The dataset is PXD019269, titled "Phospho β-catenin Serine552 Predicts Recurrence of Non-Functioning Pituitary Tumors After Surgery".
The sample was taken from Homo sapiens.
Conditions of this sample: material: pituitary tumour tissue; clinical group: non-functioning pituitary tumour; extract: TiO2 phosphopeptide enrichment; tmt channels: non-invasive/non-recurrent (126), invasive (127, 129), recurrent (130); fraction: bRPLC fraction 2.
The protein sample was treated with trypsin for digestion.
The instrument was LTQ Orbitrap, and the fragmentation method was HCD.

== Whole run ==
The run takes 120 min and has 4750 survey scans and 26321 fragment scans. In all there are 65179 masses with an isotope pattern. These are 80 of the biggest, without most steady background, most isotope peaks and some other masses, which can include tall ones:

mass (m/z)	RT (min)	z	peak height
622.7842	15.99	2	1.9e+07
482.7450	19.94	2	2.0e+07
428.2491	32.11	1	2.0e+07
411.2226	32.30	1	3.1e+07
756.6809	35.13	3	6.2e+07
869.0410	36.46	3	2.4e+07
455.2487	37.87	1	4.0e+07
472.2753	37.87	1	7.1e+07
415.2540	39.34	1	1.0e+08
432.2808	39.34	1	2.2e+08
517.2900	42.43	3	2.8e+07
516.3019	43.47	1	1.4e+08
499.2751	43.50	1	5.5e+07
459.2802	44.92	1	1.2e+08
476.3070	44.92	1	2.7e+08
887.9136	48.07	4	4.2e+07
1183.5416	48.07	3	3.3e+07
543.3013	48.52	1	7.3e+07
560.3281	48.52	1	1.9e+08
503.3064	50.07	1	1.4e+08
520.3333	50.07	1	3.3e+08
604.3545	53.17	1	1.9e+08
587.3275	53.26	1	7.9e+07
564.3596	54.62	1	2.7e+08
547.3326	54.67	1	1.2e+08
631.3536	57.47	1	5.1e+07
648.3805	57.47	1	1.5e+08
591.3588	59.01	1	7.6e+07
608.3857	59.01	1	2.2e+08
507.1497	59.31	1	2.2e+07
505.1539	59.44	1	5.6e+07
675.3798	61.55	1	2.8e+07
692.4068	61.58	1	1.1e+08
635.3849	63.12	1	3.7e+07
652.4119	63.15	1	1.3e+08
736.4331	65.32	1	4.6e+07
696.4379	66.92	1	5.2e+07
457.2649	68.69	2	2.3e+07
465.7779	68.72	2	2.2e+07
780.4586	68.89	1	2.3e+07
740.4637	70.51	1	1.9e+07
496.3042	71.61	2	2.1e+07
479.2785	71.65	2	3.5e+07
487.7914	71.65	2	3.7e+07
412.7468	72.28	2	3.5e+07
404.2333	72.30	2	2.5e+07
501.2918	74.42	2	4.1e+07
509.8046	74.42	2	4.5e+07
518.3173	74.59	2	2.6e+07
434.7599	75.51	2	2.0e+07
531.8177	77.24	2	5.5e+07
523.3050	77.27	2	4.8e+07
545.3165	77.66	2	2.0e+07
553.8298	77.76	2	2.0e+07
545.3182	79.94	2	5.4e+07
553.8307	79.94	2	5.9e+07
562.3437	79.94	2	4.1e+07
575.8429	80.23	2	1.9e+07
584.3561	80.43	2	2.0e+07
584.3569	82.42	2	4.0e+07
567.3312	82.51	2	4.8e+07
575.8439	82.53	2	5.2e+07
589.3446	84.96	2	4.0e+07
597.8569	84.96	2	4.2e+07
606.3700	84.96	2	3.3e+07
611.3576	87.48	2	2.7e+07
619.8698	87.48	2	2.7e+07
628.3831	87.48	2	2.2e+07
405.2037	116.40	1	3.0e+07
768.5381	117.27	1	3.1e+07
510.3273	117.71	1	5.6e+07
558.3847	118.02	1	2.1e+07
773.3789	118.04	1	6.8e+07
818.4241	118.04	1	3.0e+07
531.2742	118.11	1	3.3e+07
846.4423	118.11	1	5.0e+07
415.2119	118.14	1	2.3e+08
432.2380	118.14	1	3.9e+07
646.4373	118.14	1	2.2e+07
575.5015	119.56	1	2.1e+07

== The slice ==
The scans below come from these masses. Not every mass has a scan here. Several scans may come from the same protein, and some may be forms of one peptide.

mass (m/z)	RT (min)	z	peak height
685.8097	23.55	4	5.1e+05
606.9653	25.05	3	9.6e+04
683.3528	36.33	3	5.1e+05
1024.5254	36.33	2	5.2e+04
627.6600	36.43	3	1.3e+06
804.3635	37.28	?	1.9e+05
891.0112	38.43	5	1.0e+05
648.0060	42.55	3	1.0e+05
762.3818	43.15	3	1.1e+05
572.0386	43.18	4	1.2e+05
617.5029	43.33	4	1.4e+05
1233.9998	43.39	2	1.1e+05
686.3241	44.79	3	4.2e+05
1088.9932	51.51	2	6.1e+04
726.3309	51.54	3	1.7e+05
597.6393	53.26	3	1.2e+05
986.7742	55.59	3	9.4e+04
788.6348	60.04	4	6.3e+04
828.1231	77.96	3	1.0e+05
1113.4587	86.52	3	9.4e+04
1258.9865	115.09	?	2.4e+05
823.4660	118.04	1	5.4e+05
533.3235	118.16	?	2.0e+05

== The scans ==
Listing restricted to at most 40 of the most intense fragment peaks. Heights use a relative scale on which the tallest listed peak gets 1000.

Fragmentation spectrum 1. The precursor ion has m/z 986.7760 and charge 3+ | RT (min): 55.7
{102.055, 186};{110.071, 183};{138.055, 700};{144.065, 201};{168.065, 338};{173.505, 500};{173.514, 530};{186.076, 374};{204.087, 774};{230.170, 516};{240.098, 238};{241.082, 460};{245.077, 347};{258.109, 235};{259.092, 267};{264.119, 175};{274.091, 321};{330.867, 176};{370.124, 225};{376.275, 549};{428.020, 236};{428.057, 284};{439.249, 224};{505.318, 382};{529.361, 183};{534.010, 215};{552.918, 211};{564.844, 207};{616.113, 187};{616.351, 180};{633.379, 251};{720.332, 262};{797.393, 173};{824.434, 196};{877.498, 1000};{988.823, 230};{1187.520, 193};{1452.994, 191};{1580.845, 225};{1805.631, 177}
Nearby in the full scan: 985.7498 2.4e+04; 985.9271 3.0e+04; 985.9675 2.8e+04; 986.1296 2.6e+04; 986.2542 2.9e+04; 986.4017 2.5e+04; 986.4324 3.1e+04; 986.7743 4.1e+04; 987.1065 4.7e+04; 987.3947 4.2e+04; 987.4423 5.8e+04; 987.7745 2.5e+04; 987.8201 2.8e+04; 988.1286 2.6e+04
Labelled peaks: 376.275 = y(1) +K(tmt), 505.318 = y(2) +E, 633.379 = y(3) +Q, 877.498 = y(5) +PF, 439.249 = y(5)++, 720.332 = b(4), 616.351 = y(3)-NH3, 1187.520 = b(9)-CH4SO, 102.055 = E immonium, 230.170 = intact tag
Top candidate: (tmt)-M(ox)EDVGSEEEQEEEDEAPFQEK(tmt), fairly high, 90%
From: Nuclear ubiquitous casein and cyclin-dependent kinase substrate 1 (NUCKS1, Q9H1E3)

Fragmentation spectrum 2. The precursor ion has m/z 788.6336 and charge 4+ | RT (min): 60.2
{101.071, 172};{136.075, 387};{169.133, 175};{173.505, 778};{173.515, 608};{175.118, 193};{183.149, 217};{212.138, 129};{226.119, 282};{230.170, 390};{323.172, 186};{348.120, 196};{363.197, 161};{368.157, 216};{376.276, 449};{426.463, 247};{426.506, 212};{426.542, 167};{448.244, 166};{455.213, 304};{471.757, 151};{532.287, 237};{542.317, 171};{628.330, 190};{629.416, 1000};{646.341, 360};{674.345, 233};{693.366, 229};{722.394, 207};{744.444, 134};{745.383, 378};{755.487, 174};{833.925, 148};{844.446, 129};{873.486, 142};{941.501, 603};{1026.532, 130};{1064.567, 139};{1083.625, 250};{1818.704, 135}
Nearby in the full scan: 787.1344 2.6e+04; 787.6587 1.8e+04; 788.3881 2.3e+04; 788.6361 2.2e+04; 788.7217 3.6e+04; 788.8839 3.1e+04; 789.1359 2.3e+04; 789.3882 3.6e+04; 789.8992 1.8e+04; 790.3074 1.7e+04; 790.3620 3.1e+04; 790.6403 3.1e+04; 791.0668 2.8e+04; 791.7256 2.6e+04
Labelled peaks: 175.118 = y(1) +R, 674.345 = y(5), 745.383 = y(6) +A, 844.446 = y(7) +V, 941.501 = y(8) +P, 448.244 = b(2) +(tmt)-M(ox)A, 646.341 = b(4) +PT, 628.330 = b(4)-H2O, 833.925 = b(14)-NH3++, 101.071 = Q immonium, 230.170 = intact tag
Top candidate: (tmt)-M(ox)APTPIPTRSPSDSSTAST(ph)PVAEQIER, very low, 25%; alternatively (tmt)-M(ox)APTPIPTRS(ph)PSDSSTASTPVAEQIER, very low, 25%; alternatively (tmt)-M(ox)APTPIPTRSPSDSSTAS(ph)TPVAEQIER, very low, 10%; alternatively (tmt)-M(ox)APTPIPTRSPSDSS(ph)TASTPVAEQIER, very low, 5%
From: Drebrin (DBN1, Q16643), if the peptide is right

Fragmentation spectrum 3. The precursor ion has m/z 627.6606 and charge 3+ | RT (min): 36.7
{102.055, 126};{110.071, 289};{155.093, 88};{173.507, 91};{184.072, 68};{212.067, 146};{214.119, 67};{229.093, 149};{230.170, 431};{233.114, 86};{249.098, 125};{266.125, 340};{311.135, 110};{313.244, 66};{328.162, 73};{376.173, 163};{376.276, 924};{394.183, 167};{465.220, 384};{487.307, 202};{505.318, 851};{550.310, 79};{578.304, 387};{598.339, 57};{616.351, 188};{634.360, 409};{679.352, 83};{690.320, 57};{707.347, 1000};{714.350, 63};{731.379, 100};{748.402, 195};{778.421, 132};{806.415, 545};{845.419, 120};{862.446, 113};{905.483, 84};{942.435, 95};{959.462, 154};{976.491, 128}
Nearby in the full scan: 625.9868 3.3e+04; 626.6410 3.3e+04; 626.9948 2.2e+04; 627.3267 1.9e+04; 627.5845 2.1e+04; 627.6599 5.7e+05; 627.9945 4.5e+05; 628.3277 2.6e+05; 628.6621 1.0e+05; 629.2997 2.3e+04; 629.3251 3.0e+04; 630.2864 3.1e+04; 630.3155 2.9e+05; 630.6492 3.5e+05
Labelled peaks: 376.276 = y(1) +K(tmt), 505.318 = y(2) +E, 634.360 = y(3) +E, 748.402 = y(4) +N, 862.446 = y(5) +N, 976.491 = y(6) +N, 266.125 = b(2) +HQ, 394.183 = b(3) +Q, 465.220 = b(4) +A, 233.114 = b(4)++, 578.304 = b(5) +L, 707.347 = b(6) +E, 806.415 = b(7) +V, 905.483 = b(8) +V, 487.307 = y(2)-H2O, 616.351 = y(3)-H2O, 731.379 = y(4)-NH3, 845.419 = y(5)-NH3, 959.462 = y(6)-NH3, 249.098 = b(2)-NH3, 376.173 = b(3)-H2O, 690.320 = b(6)-NH3, 550.310 = a(5), 679.352 = a(6), 778.421 = a(7), 214.119 = VN internal, 229.093 = NN internal, 328.162 = QQA internal, 102.055 = E immonium, 110.071 = H immonium, 230.170 = intact tag
Top candidate: HQQALEVVNNNEEK(tmt), high, 99%
From: Secernin-3 (SCRN3, Q0VDG4)

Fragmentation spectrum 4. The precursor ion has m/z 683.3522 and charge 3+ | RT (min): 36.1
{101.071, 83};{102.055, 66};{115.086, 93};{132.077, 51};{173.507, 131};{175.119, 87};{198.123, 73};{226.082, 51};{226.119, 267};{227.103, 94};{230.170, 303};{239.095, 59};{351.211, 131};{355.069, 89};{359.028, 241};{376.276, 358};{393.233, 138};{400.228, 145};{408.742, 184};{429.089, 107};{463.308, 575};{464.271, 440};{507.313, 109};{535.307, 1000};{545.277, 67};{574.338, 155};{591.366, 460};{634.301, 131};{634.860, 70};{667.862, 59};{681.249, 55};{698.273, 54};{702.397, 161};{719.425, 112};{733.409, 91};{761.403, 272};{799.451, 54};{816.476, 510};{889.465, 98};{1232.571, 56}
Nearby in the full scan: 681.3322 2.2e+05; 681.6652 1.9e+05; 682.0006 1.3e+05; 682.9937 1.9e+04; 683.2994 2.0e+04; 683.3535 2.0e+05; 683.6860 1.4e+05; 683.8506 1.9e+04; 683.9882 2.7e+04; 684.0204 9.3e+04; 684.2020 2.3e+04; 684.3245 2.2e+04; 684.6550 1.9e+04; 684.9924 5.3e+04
Labelled peaks: 376.276 = y(1) +K(tmt), 463.308 = y(2) +S, 591.366 = y(3) +Q, 719.425 = y(4) +Q, 816.476 = y(5) +P, 408.742 = y(5)++, 393.233 = b(1) +(tmt)-Y, 464.271 = b(2) +A, 535.307 = b(3) +A, 761.403 = b(5) +PE, 889.465 = b(6) +Q, 1232.571 = b(9) +NND, 574.338 = y(3)-NH3, 702.397 = y(4)-NH3, 351.211 = y(4)-H2O++, 799.451 = y(5)-NH3, 400.228 = y(5)-NH3++, 507.313 = a(3), 733.409 = a(5), 198.123 = PQ-CO internal, 226.119 = PQ internal, 227.103 = PE internal, 698.273 = PEQNND internal, 101.071 = Q immonium, 102.055 = E immonium, 230.170 = intact tag
Top candidate: (tmt)-YAAPEQNNDPQQSK(tmt), high, 99%
From: WD repeat-containing protein 36 (WDR36, Q8NI36)

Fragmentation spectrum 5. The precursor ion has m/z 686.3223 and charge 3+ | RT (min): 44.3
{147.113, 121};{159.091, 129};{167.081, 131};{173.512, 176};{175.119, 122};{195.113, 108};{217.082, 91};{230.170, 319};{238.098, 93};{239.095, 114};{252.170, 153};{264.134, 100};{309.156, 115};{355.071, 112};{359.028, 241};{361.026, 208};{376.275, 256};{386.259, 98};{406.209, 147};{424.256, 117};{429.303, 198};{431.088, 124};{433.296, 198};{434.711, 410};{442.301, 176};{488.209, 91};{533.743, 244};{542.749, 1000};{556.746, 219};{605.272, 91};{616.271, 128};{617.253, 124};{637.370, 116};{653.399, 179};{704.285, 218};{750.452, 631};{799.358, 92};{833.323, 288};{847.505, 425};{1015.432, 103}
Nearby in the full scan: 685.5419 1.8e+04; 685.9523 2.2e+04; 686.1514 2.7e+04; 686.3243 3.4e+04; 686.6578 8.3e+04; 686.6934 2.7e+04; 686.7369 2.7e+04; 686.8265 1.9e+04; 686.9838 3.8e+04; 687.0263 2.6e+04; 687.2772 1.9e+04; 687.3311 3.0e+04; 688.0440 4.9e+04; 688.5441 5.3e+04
Labelled peaks: 175.119 = y(1) +R, 159.091 = W immonium, 230.170 = intact tag
Top candidate: (tmt)-LPSSSSGDQLGS(ph)GDWVR, very low, 10%; alternatively (tmt)-LPS(ph)SSSGDQLGSGDWVR, very low, 10%; alternatively (tmt)-LPSS(ph)SSGDQLGSGDWVR, very low, 10%; alternatively (tmt)-LPSSS(ph)SGDQLGSGDWVR, very low, 10%
From: Beta-sarcoglycan (SGCB, Q16585), if the peptide is right

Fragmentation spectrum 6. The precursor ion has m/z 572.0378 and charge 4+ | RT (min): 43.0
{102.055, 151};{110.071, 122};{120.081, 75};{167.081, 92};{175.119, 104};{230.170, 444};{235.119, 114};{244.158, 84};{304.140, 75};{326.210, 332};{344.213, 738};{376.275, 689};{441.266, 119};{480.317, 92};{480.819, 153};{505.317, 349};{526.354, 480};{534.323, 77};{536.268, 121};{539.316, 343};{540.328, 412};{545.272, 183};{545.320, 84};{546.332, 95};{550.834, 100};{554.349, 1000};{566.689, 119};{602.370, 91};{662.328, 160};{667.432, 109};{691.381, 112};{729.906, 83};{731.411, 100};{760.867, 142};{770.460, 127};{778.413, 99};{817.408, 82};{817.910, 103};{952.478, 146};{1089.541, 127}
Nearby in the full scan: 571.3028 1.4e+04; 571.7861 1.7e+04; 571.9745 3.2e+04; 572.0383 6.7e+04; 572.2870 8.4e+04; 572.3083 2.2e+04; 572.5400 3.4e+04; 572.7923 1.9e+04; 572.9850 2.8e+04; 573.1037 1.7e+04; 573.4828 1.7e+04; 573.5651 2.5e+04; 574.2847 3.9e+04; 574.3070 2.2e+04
Labelled peaks: 376.275 = y(1) +K(tmt), 505.317 = y(2) +E, 691.381 = y(4) +GE, 778.413 = y(5) +S, 952.478 = y(7) +SS, 1089.541 = y(8) +H, 545.272 = y(8)++, 662.328 = y(10)++ +PH, 344.213 = b(2) +(tmt)-GG, 441.266 = b(3) +P, 554.349 = b(4) +I, 667.432 = b(5) +L, 244.158 = y(2)-H2O++, 536.268 = y(8)-H2O++, 760.867 = y(13)-H3PO4++, 817.408 = y(14)-H3PO4++, 526.354 = a(4), 235.119 = PH internal, 102.055 = E immonium, 110.071 = H immonium, 230.170 = intact tag, 817.910 = y(14)-H3PO4++ M+1
Top candidate: (tmt)-GGPILGAS(ph)PHHSSSGEEK(tmt), high, 99%
From: Rab11 family-interacting protein 5 (RAB11FIP5, Q9BXF6)

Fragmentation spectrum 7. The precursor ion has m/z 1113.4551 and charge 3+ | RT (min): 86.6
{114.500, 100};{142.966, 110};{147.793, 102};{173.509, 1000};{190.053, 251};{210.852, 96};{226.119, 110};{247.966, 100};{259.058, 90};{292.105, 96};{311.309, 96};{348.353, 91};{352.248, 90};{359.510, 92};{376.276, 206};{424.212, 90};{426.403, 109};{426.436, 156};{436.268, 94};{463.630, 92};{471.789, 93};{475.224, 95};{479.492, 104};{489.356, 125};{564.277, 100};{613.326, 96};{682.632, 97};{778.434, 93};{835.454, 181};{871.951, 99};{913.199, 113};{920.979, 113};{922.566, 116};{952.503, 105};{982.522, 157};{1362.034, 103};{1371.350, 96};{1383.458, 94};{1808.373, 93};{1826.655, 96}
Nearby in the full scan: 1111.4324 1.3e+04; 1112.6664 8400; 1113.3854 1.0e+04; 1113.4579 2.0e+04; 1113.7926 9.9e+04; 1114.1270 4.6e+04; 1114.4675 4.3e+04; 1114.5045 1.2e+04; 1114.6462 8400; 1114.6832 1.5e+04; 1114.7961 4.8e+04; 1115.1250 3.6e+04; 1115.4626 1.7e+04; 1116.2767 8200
Labelled peaks: 376.276 = y(1) +K(tmt), 489.356 = y(2) +L, 778.434 = y(4) +C(cam)E, 835.454 = y(5) +G, 982.522 = y(6) +F
Top candidate: (ac)-MEDS(ph)MDMDMS(ph)PLRPQNYLFGC(cam)ELK(tmt), very low, 30%; alternatively (ac)-MEDSMDMDMS(ph)PLRPQNY(ph)LFGC(cam)ELK(tmt), very low, 20%; alternatively (ac)-MEDS(ph)MDMDMSPLRPQNY(ph)LFGC(cam)ELK(tmt), very low, 5%
From: Nucleophosmin (NPM1, P06748), if the peptide is right

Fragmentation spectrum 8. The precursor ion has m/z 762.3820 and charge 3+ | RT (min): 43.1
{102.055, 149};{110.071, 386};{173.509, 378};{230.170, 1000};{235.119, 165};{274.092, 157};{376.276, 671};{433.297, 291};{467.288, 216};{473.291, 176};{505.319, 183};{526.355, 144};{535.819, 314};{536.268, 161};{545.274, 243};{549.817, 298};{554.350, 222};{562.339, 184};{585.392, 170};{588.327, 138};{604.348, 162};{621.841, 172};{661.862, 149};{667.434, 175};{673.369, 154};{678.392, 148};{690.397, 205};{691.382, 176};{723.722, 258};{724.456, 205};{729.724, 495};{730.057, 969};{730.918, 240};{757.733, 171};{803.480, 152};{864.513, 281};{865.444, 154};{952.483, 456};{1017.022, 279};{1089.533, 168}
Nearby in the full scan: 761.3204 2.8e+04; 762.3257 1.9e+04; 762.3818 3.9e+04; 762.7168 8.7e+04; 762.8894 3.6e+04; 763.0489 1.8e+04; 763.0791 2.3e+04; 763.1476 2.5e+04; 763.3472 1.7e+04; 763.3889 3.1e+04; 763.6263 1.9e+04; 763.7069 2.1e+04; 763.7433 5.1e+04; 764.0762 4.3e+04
The same neutral mass as scan 6, in a different charge state and at about the same time. Recurring here: scan 6's b(4), b(5), y(1), y(2), y(4), y(7), y(8) and y(8)++.
Labelled peaks: 376.276 = y(1) +K(tmt), 505.319 = y(2) +E, 691.382 = y(4) +GE, 865.444 = y(6) +SS, 952.483 = y(7) +S, 1089.533 = y(8) +H, 545.274 = y(8)++, 554.350 = b(4), 667.434 = b(5) +L, 724.456 = b(6) +G, 673.369 = y(4)-H2O, 536.268 = y(8)-H2O++, 864.513 = b(8)-H3PO4, 549.817 = b(10)-H3PO4++, 661.862 = b(12)-H3PO4++, 526.355 = a(4), 729.724 = p-H3PO4+++, 235.119 = PH internal, 102.055 = E immonium, 110.071 = H immonium, 230.170 = intact tag, 730.057 = p-H3PO4+++ M+1
Top candidate: (tmt)-GGPILGAS(ph)PHHSSSGEEK(tmt), high, 98%
From: Rab11 family-interacting protein 5 (RAB11FIP5, Q9BXF6)

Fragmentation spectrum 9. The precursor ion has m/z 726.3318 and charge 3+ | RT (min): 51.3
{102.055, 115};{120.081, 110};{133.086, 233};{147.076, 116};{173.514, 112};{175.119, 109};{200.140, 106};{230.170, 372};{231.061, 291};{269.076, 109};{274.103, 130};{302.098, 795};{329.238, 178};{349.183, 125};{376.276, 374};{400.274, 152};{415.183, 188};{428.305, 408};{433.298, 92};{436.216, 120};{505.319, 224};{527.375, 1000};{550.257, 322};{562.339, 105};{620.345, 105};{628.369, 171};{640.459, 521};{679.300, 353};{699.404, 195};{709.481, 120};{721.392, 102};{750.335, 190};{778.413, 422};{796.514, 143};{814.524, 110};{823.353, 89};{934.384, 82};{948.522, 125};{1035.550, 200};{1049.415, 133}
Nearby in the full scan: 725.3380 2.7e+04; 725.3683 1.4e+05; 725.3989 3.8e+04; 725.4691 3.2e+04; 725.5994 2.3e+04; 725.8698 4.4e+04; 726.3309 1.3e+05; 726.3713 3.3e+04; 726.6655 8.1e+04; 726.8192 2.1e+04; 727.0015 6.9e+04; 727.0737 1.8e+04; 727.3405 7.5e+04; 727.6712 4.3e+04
Labelled peaks: 175.119 = y(1) +R, 349.183 = y(3) +SS, 436.216 = y(4) +S, 550.257 = y(5) +N, 679.300 = y(6) +E, 750.335 = y(7) +A, 329.238 = b(1) +(tmt)-V, 428.305 = b(2) +V, 527.375 = b(3) +V, 640.459 = b(4) +I, 814.524 = b(6) +SS, 934.384 = y(9)-H3PO4, 1049.415 = y(10)-H3PO4, 709.481 = b(5)-H2O, 796.514 = b(6)-H2O, 102.055 = E immonium, 230.170 = intact tag
Top candidate: (tmt)-VVVISSSEDS(ph)DAENSSSR, high, 98%
From: Protein PML (PML, P29590)

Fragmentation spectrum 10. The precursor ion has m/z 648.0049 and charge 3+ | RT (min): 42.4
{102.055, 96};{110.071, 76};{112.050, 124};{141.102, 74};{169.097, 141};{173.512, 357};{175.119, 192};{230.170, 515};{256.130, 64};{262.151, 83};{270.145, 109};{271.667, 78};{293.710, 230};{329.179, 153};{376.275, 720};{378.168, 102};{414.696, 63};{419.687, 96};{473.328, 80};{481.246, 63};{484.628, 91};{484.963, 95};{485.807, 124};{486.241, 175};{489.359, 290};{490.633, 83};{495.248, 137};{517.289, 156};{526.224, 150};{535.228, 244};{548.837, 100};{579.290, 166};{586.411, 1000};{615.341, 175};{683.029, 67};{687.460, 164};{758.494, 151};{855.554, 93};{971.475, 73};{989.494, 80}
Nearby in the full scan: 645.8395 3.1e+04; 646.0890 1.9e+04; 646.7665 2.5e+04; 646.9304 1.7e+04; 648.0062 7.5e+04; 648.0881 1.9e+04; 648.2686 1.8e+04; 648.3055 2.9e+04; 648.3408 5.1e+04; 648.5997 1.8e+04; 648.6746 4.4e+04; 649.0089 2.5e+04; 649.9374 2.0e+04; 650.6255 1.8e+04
Labelled peaks: 376.275 = y(1) +K(tmt), 489.359 = y(2) +L, 586.411 = y(3) +P, 293.710 = y(3)++, 687.460 = y(4) +T, 758.494 = y(5) +A, 855.554 = y(6) +P, 378.168 = b(4)++, 271.667 = b(3)-H3PO4++, 329.179 = b(4)-H3PO4++, 419.687 = b(5)-H2O++, 495.248 = b(8)-H3PO4++, 535.228 = b(8)-H2O++, 579.290 = b(10)-H3PO4++, 615.341 = p-H3PO4+++, 141.102 = PA-CO internal, 169.097 = PA internal, 256.130 = SPA internal, 270.145 = PAT internal, 230.170 = intact tag
Top candidate: (tmt)-RSS(ph)DTSGSPATPLK(tmt), low, 60%; alternatively (tmt)-RS(ph)SDTSGSPATPLK(tmt), low, 40%
From: Amyloid beta A4 precursor protein-binding family B member 1-interacting protein (APBB1IP, Q7Z5R6)

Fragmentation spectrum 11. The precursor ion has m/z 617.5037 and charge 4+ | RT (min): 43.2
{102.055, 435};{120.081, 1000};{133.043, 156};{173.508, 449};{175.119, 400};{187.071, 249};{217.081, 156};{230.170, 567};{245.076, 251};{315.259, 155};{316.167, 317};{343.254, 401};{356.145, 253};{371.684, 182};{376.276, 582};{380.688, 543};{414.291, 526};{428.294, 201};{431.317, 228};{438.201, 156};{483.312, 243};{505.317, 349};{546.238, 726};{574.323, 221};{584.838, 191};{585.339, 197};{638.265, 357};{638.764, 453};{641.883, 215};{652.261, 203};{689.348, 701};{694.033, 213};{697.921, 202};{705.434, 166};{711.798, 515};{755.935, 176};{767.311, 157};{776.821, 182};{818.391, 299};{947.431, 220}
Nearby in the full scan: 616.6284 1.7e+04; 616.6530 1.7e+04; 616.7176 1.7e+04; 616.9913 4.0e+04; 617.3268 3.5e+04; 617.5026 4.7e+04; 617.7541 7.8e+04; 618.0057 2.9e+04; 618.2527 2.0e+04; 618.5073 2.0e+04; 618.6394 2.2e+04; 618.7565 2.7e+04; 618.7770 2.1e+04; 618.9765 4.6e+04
Labelled peaks: 175.119 = y(1) +R, 316.167 = y(6)++, 380.688 = y(7)++ +E, 438.201 = y(8)++ +D, 546.238 = y(10)++ +SE, 343.254 = b(1) +(tmt)-I, 414.291 = b(2) +A, 574.323 = b(3) +C(cam), 689.348 = b(4) +D, 818.391 = b(5) +E, 947.431 = b(6) +E, 371.684 = y(7)-H2O++, 638.265 = y(12)-H3PO4++, 711.798 = y(13)-H3PO4++, 315.259 = a(1), 187.071 = EG internal, 217.081 = SE internal, 245.076 = DE internal, 102.055 = E immonium, 120.081 = F immonium, 133.043 = C(cam) immonium, 230.170 = intact tag, 638.764 = y(12)-H3PO4++ M+1
Top candidate: (tmt)-IAC(cam)DEEFS(ph)DSEDEGEGGRR, fairly high, 95%
From: Histone deacetylase 2 (HDAC2, Q92769)

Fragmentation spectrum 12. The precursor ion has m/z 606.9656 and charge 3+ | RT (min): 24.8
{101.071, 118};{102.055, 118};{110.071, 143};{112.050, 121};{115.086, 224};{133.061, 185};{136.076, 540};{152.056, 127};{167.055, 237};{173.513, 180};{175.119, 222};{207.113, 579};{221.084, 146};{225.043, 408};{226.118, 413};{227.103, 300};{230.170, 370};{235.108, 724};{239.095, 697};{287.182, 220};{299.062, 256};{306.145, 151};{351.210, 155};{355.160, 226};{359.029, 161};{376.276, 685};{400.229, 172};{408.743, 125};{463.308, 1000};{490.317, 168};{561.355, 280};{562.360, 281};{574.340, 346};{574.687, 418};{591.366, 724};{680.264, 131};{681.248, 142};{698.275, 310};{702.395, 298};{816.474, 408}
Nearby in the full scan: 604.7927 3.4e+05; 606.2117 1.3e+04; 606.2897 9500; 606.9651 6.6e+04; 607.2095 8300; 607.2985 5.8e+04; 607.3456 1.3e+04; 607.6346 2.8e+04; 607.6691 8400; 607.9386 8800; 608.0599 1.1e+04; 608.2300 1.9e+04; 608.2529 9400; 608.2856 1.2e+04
Compared with scan 4, this peptide measures about 229.16 Da lighter. Recurring here: scan 4's y(1), y(2), y(3), y(5) and y(5)++. Moved by the same mass: that scan's b(2) to 235.108, b(3) to 306.145.
Labelled peaks: 376.276 = y(1) +K(tmt), 463.308 = y(2) +S, 591.366 = y(3) +Q, 816.474 = y(5) +PQ, 408.743 = y(5)++, 235.108 = b(2) +YA, 306.145 = b(3) +A, 574.340 = y(3)-NH3, 287.182 = y(3)-H2O++, 702.395 = y(4)-NH3, 351.210 = y(4)-H2O++, 400.229 = y(5)-NH3++, 207.113 = a(2), 226.118 = PQ internal, 227.103 = PE internal, 355.160 = PEQ internal, 698.275 = PEQNND internal, 101.071 = Q immonium, 102.055 = E immonium, 136.076 = Y immonium, 230.170 = intact tag
Top candidate: YAAPEQNNDPQQSK(tmt), fairly high, 90%
From: WD repeat-containing protein 36 (WDR36, Q8NI36)

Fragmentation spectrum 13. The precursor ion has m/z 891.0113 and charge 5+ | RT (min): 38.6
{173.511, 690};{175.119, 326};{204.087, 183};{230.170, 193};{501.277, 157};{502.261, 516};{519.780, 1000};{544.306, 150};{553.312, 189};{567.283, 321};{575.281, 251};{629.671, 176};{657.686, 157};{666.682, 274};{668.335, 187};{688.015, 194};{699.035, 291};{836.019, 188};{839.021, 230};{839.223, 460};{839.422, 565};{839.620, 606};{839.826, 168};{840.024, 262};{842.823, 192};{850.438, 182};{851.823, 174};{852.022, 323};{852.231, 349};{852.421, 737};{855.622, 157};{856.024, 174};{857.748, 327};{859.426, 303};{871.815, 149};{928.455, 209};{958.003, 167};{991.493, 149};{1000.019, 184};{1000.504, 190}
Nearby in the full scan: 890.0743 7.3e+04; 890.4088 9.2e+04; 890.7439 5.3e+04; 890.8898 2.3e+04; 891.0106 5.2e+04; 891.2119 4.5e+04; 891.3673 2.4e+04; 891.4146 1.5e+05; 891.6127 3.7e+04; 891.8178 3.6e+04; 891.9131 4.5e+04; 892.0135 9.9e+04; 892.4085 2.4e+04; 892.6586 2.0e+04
Labelled peaks: 175.119 = y(1) +R, 502.261 = y(4) +PTE, 519.780 = b(7)++, 958.003 = b(15)++, 688.015 = b(16)+++ +M(ox), 668.335 = y(6)-H3PO4, 852.421 = y(8)-H3PO4, 850.438 = b(13)-NH3++, 230.170 = intact tag
Top candidate: (tmt)-SPRPQQDPARPQEPTM(ox)PPPETPSEGRQPS(ph)PSPS(ph)PTER, very low, 30%; alternatively (tmt)-SPRPQQDPARPQEPTM(ox)PPPET(ph)PSEGRQPSPSPS(ph)PTER, very low, 15%; alternatively (tmt)-SPRPQQDPARPQEPTM(ox)PPPETPS(ph)EGRQPSPSPS(ph)PTER, very low, 5%
From: Protein PML (PML, P29590), if the peptide is right

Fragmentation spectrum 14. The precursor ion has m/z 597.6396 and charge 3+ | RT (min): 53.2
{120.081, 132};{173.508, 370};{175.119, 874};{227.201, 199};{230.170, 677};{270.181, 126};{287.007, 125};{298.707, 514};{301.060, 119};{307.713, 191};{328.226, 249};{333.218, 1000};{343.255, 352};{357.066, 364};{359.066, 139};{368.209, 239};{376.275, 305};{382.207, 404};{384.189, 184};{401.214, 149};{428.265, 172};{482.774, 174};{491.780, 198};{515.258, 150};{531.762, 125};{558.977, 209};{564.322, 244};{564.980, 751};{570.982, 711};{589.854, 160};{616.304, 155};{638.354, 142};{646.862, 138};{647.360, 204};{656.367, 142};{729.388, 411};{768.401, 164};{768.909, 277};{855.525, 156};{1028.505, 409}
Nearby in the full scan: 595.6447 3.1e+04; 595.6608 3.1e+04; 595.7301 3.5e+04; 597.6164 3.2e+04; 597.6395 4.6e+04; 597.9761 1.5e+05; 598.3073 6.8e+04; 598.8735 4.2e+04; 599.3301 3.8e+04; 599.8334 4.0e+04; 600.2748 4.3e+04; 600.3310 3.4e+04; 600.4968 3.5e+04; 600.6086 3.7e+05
Labelled peaks: 175.119 = y(1) +R, 401.214 = y(3) +PE, 515.258 = y(4) +N, 616.304 = y(5) +T, 729.388 = y(6) +L, 1028.505 = y(9) +PSD, 343.255 = b(1) +(tmt)-I, 298.707 = b(3)++ +PR, 382.207 = b(4)++ +S(ph), 531.762 = b(7)++ +PSD, 384.189 = y(3)-NH3, 333.218 = b(4)-H3PO4++, 482.774 = b(7)-H3PO4++, 646.862 = b(10)-H3PO4++, 564.980 = p-H3PO4+++, 230.170 = intact tag, 647.360 = b(10)-H3PO4++ M+1
Top candidate: (tmt)-IPRS(ph)PSDLTNPER, high, 99%
From: 3',5'-cyclic-AMP phosphodiesterase 4C (PDE4C, Q08493)

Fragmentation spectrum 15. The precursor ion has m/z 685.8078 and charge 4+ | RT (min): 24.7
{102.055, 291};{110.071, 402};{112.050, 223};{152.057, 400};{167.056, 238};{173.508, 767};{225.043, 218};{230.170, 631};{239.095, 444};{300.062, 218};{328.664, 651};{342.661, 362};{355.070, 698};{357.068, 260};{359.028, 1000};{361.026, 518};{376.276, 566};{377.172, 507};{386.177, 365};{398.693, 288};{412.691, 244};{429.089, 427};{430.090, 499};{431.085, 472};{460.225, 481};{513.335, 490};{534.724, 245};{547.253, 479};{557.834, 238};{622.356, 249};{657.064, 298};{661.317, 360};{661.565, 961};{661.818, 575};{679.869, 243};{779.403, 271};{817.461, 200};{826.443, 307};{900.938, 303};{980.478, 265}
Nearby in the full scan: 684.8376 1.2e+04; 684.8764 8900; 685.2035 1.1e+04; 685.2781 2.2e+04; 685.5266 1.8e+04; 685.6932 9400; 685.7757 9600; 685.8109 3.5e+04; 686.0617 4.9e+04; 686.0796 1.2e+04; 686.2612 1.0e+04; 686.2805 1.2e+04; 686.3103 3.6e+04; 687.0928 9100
Labelled peaks: 376.276 = y(1) +K(tmt), 513.335 = y(2) +H, 557.834 = y(5)++ +K(tmt)ED, 622.356 = y(6)++ +E, 679.869 = y(7)++ +D, 460.225 = b(2) +(tmt)-DD, 547.253 = b(3) +S, 342.661 = b(4)++ +H, 900.938 = y(11)-H2O++, 377.172 = b(5)-H3PO4++, 412.691 = b(6)-H3PO4++, 534.724 = b(8)-H3PO4++, 661.317 = p-H3PO4++++, 102.055 = E immonium, 110.071 = H immonium, 230.170 = intact tag, 661.565 = p-H3PO4++++ M+1, 661.818 = p-H3PO4++++ M+2
Top candidate: (tmt)-DDSHS(ph)AEDSEDEK(tmt)EDHK(tmt), fairly high, 95%
From: Nuclear ubiquitous casein and cyclin-dependent kinase substrate 1 (NUCKS1, Q9H1E3)

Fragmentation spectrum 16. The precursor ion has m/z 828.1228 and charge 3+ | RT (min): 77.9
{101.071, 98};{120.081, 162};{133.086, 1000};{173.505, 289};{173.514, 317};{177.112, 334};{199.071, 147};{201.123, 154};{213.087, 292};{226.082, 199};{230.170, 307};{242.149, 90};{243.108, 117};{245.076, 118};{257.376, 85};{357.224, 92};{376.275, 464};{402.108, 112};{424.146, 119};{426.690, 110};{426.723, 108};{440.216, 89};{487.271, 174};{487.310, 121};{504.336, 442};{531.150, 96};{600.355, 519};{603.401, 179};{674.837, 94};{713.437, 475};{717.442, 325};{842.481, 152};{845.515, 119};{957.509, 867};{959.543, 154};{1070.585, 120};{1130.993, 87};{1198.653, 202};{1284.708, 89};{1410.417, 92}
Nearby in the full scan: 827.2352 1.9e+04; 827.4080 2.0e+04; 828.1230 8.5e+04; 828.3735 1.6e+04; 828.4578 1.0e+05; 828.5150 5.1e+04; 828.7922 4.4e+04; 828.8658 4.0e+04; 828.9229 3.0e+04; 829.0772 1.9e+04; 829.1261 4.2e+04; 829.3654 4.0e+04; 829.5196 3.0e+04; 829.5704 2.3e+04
Labelled peaks: 376.275 = y(1) +K(tmt), 504.336 = y(2) +Q, 603.401 = y(3) +V, 717.442 = y(4) +N, 959.543 = y(6) +NQ, 1284.708 = y(9) +PDI, 487.271 = b(2) +(tmt)-QE, 600.355 = b(3) +L, 713.437 = b(4) +I, 842.481 = b(5) +E, 957.509 = b(6) +D, 1070.585 = b(7) +L, 1198.653 = b(8) +Q, 487.310 = y(2)-NH3, 213.087 = PD internal, 242.149 = LQ internal, 243.108 = NQ internal, 245.076 = ED internal, 440.216 = PDIN internal, 101.071 = Q immonium, 230.170 = intact tag
Top candidate: (tmt)-QELIEDLQPDINQNVQK(tmt), high, 99%
From: Protein Hook homolog 1 (HOOK1, Q9UJC3)

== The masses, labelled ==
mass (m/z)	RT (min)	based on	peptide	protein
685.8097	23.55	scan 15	(tmt)-DDSHS(ph)AEDSEDEK(tmt)EDHK(tmt)	NUCKS1
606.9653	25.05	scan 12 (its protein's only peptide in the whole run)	YAAPEQNNDPQQSK(tmt)	WDR36 (rests on one peptide)
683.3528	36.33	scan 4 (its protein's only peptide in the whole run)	(tmt)-YAAPEQNNDPQQSK(tmt)	WDR36 (rests on one peptide)
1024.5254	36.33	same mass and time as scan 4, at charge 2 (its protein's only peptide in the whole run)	(tmt)-YAAPEQNNDPQQSK(tmt)	WDR36 (rests on one peptide)
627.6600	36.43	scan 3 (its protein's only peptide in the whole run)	HQQALEVVNNNEEK(tmt)	SCRN3 (rests on one peptide)
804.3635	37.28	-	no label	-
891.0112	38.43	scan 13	(tmt)-SPRPQQDPARPQEPTM(ox)PPPETPSEGRQPS(ph)PSPS(ph)PTER (only a guess)	PML, if the peptide is right
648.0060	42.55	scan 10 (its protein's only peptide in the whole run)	(tmt)-RSS(ph)DTSGSPATPLK(tmt) (site uncertain)	APBB1IP (rests on one peptide)
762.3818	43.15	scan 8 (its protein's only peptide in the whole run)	(tmt)-GGPILGAS(ph)PHHSSSGEEK(tmt)	RAB11FIP5 (rests on one peptide)
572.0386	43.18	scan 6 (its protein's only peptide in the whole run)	(tmt)-GGPILGAS(ph)PHHSSSGEEK(tmt)	RAB11FIP5 (rests on one peptide)
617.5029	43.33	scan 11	(tmt)-IAC(cam)DEEFS(ph)DSEDEGEGGRR	HDAC2
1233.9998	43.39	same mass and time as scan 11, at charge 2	(tmt)-IAC(cam)DEEFS(ph)DSEDEGEGGRR	HDAC2
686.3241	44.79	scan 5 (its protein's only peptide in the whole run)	(tmt)-LPSSSSGDQLGS(ph)GDWVR (only a guess)	SGCB, if the peptide is right (rests on one peptide)
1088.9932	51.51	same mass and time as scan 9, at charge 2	(tmt)-VVVISSSEDS(ph)DAENSSSR	PML
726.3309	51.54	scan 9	(tmt)-VVVISSSEDS(ph)DAENSSSR	PML
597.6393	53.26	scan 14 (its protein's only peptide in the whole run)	(tmt)-IPRS(ph)PSDLTNPER	PDE4C (rests on one peptide)
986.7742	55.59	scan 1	(tmt)-M(ox)EDVGSEEEQEEEDEAPFQEK(tmt)	NUCKS1
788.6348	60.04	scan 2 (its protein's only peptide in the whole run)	(tmt)-M(ox)APTPIPTRSPSDSSTAST(ph)PVAEQIER (only a guess)	DBN1, if the peptide is right (rests on one peptide)
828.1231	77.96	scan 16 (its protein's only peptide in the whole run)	(tmt)-QELIEDLQPDINQNVQK(tmt)	HOOK1 (rests on one peptide)
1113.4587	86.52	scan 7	(ac)-MEDS(ph)MDMDMS(ph)PLRPQNYLFGC(cam)ELK(tmt) (only a guess)	NPM1, if the peptide is right
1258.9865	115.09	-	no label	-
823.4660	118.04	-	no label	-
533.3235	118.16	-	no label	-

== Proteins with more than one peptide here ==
- Scans 1 and 15: 2 peptides of Nuclear ubiquitous casein and cyclin-dependent kinase substrate 1 (NUCKS1, Q9H1E3). These scans cover residues 71-87 and 108-128 of its 243 residues.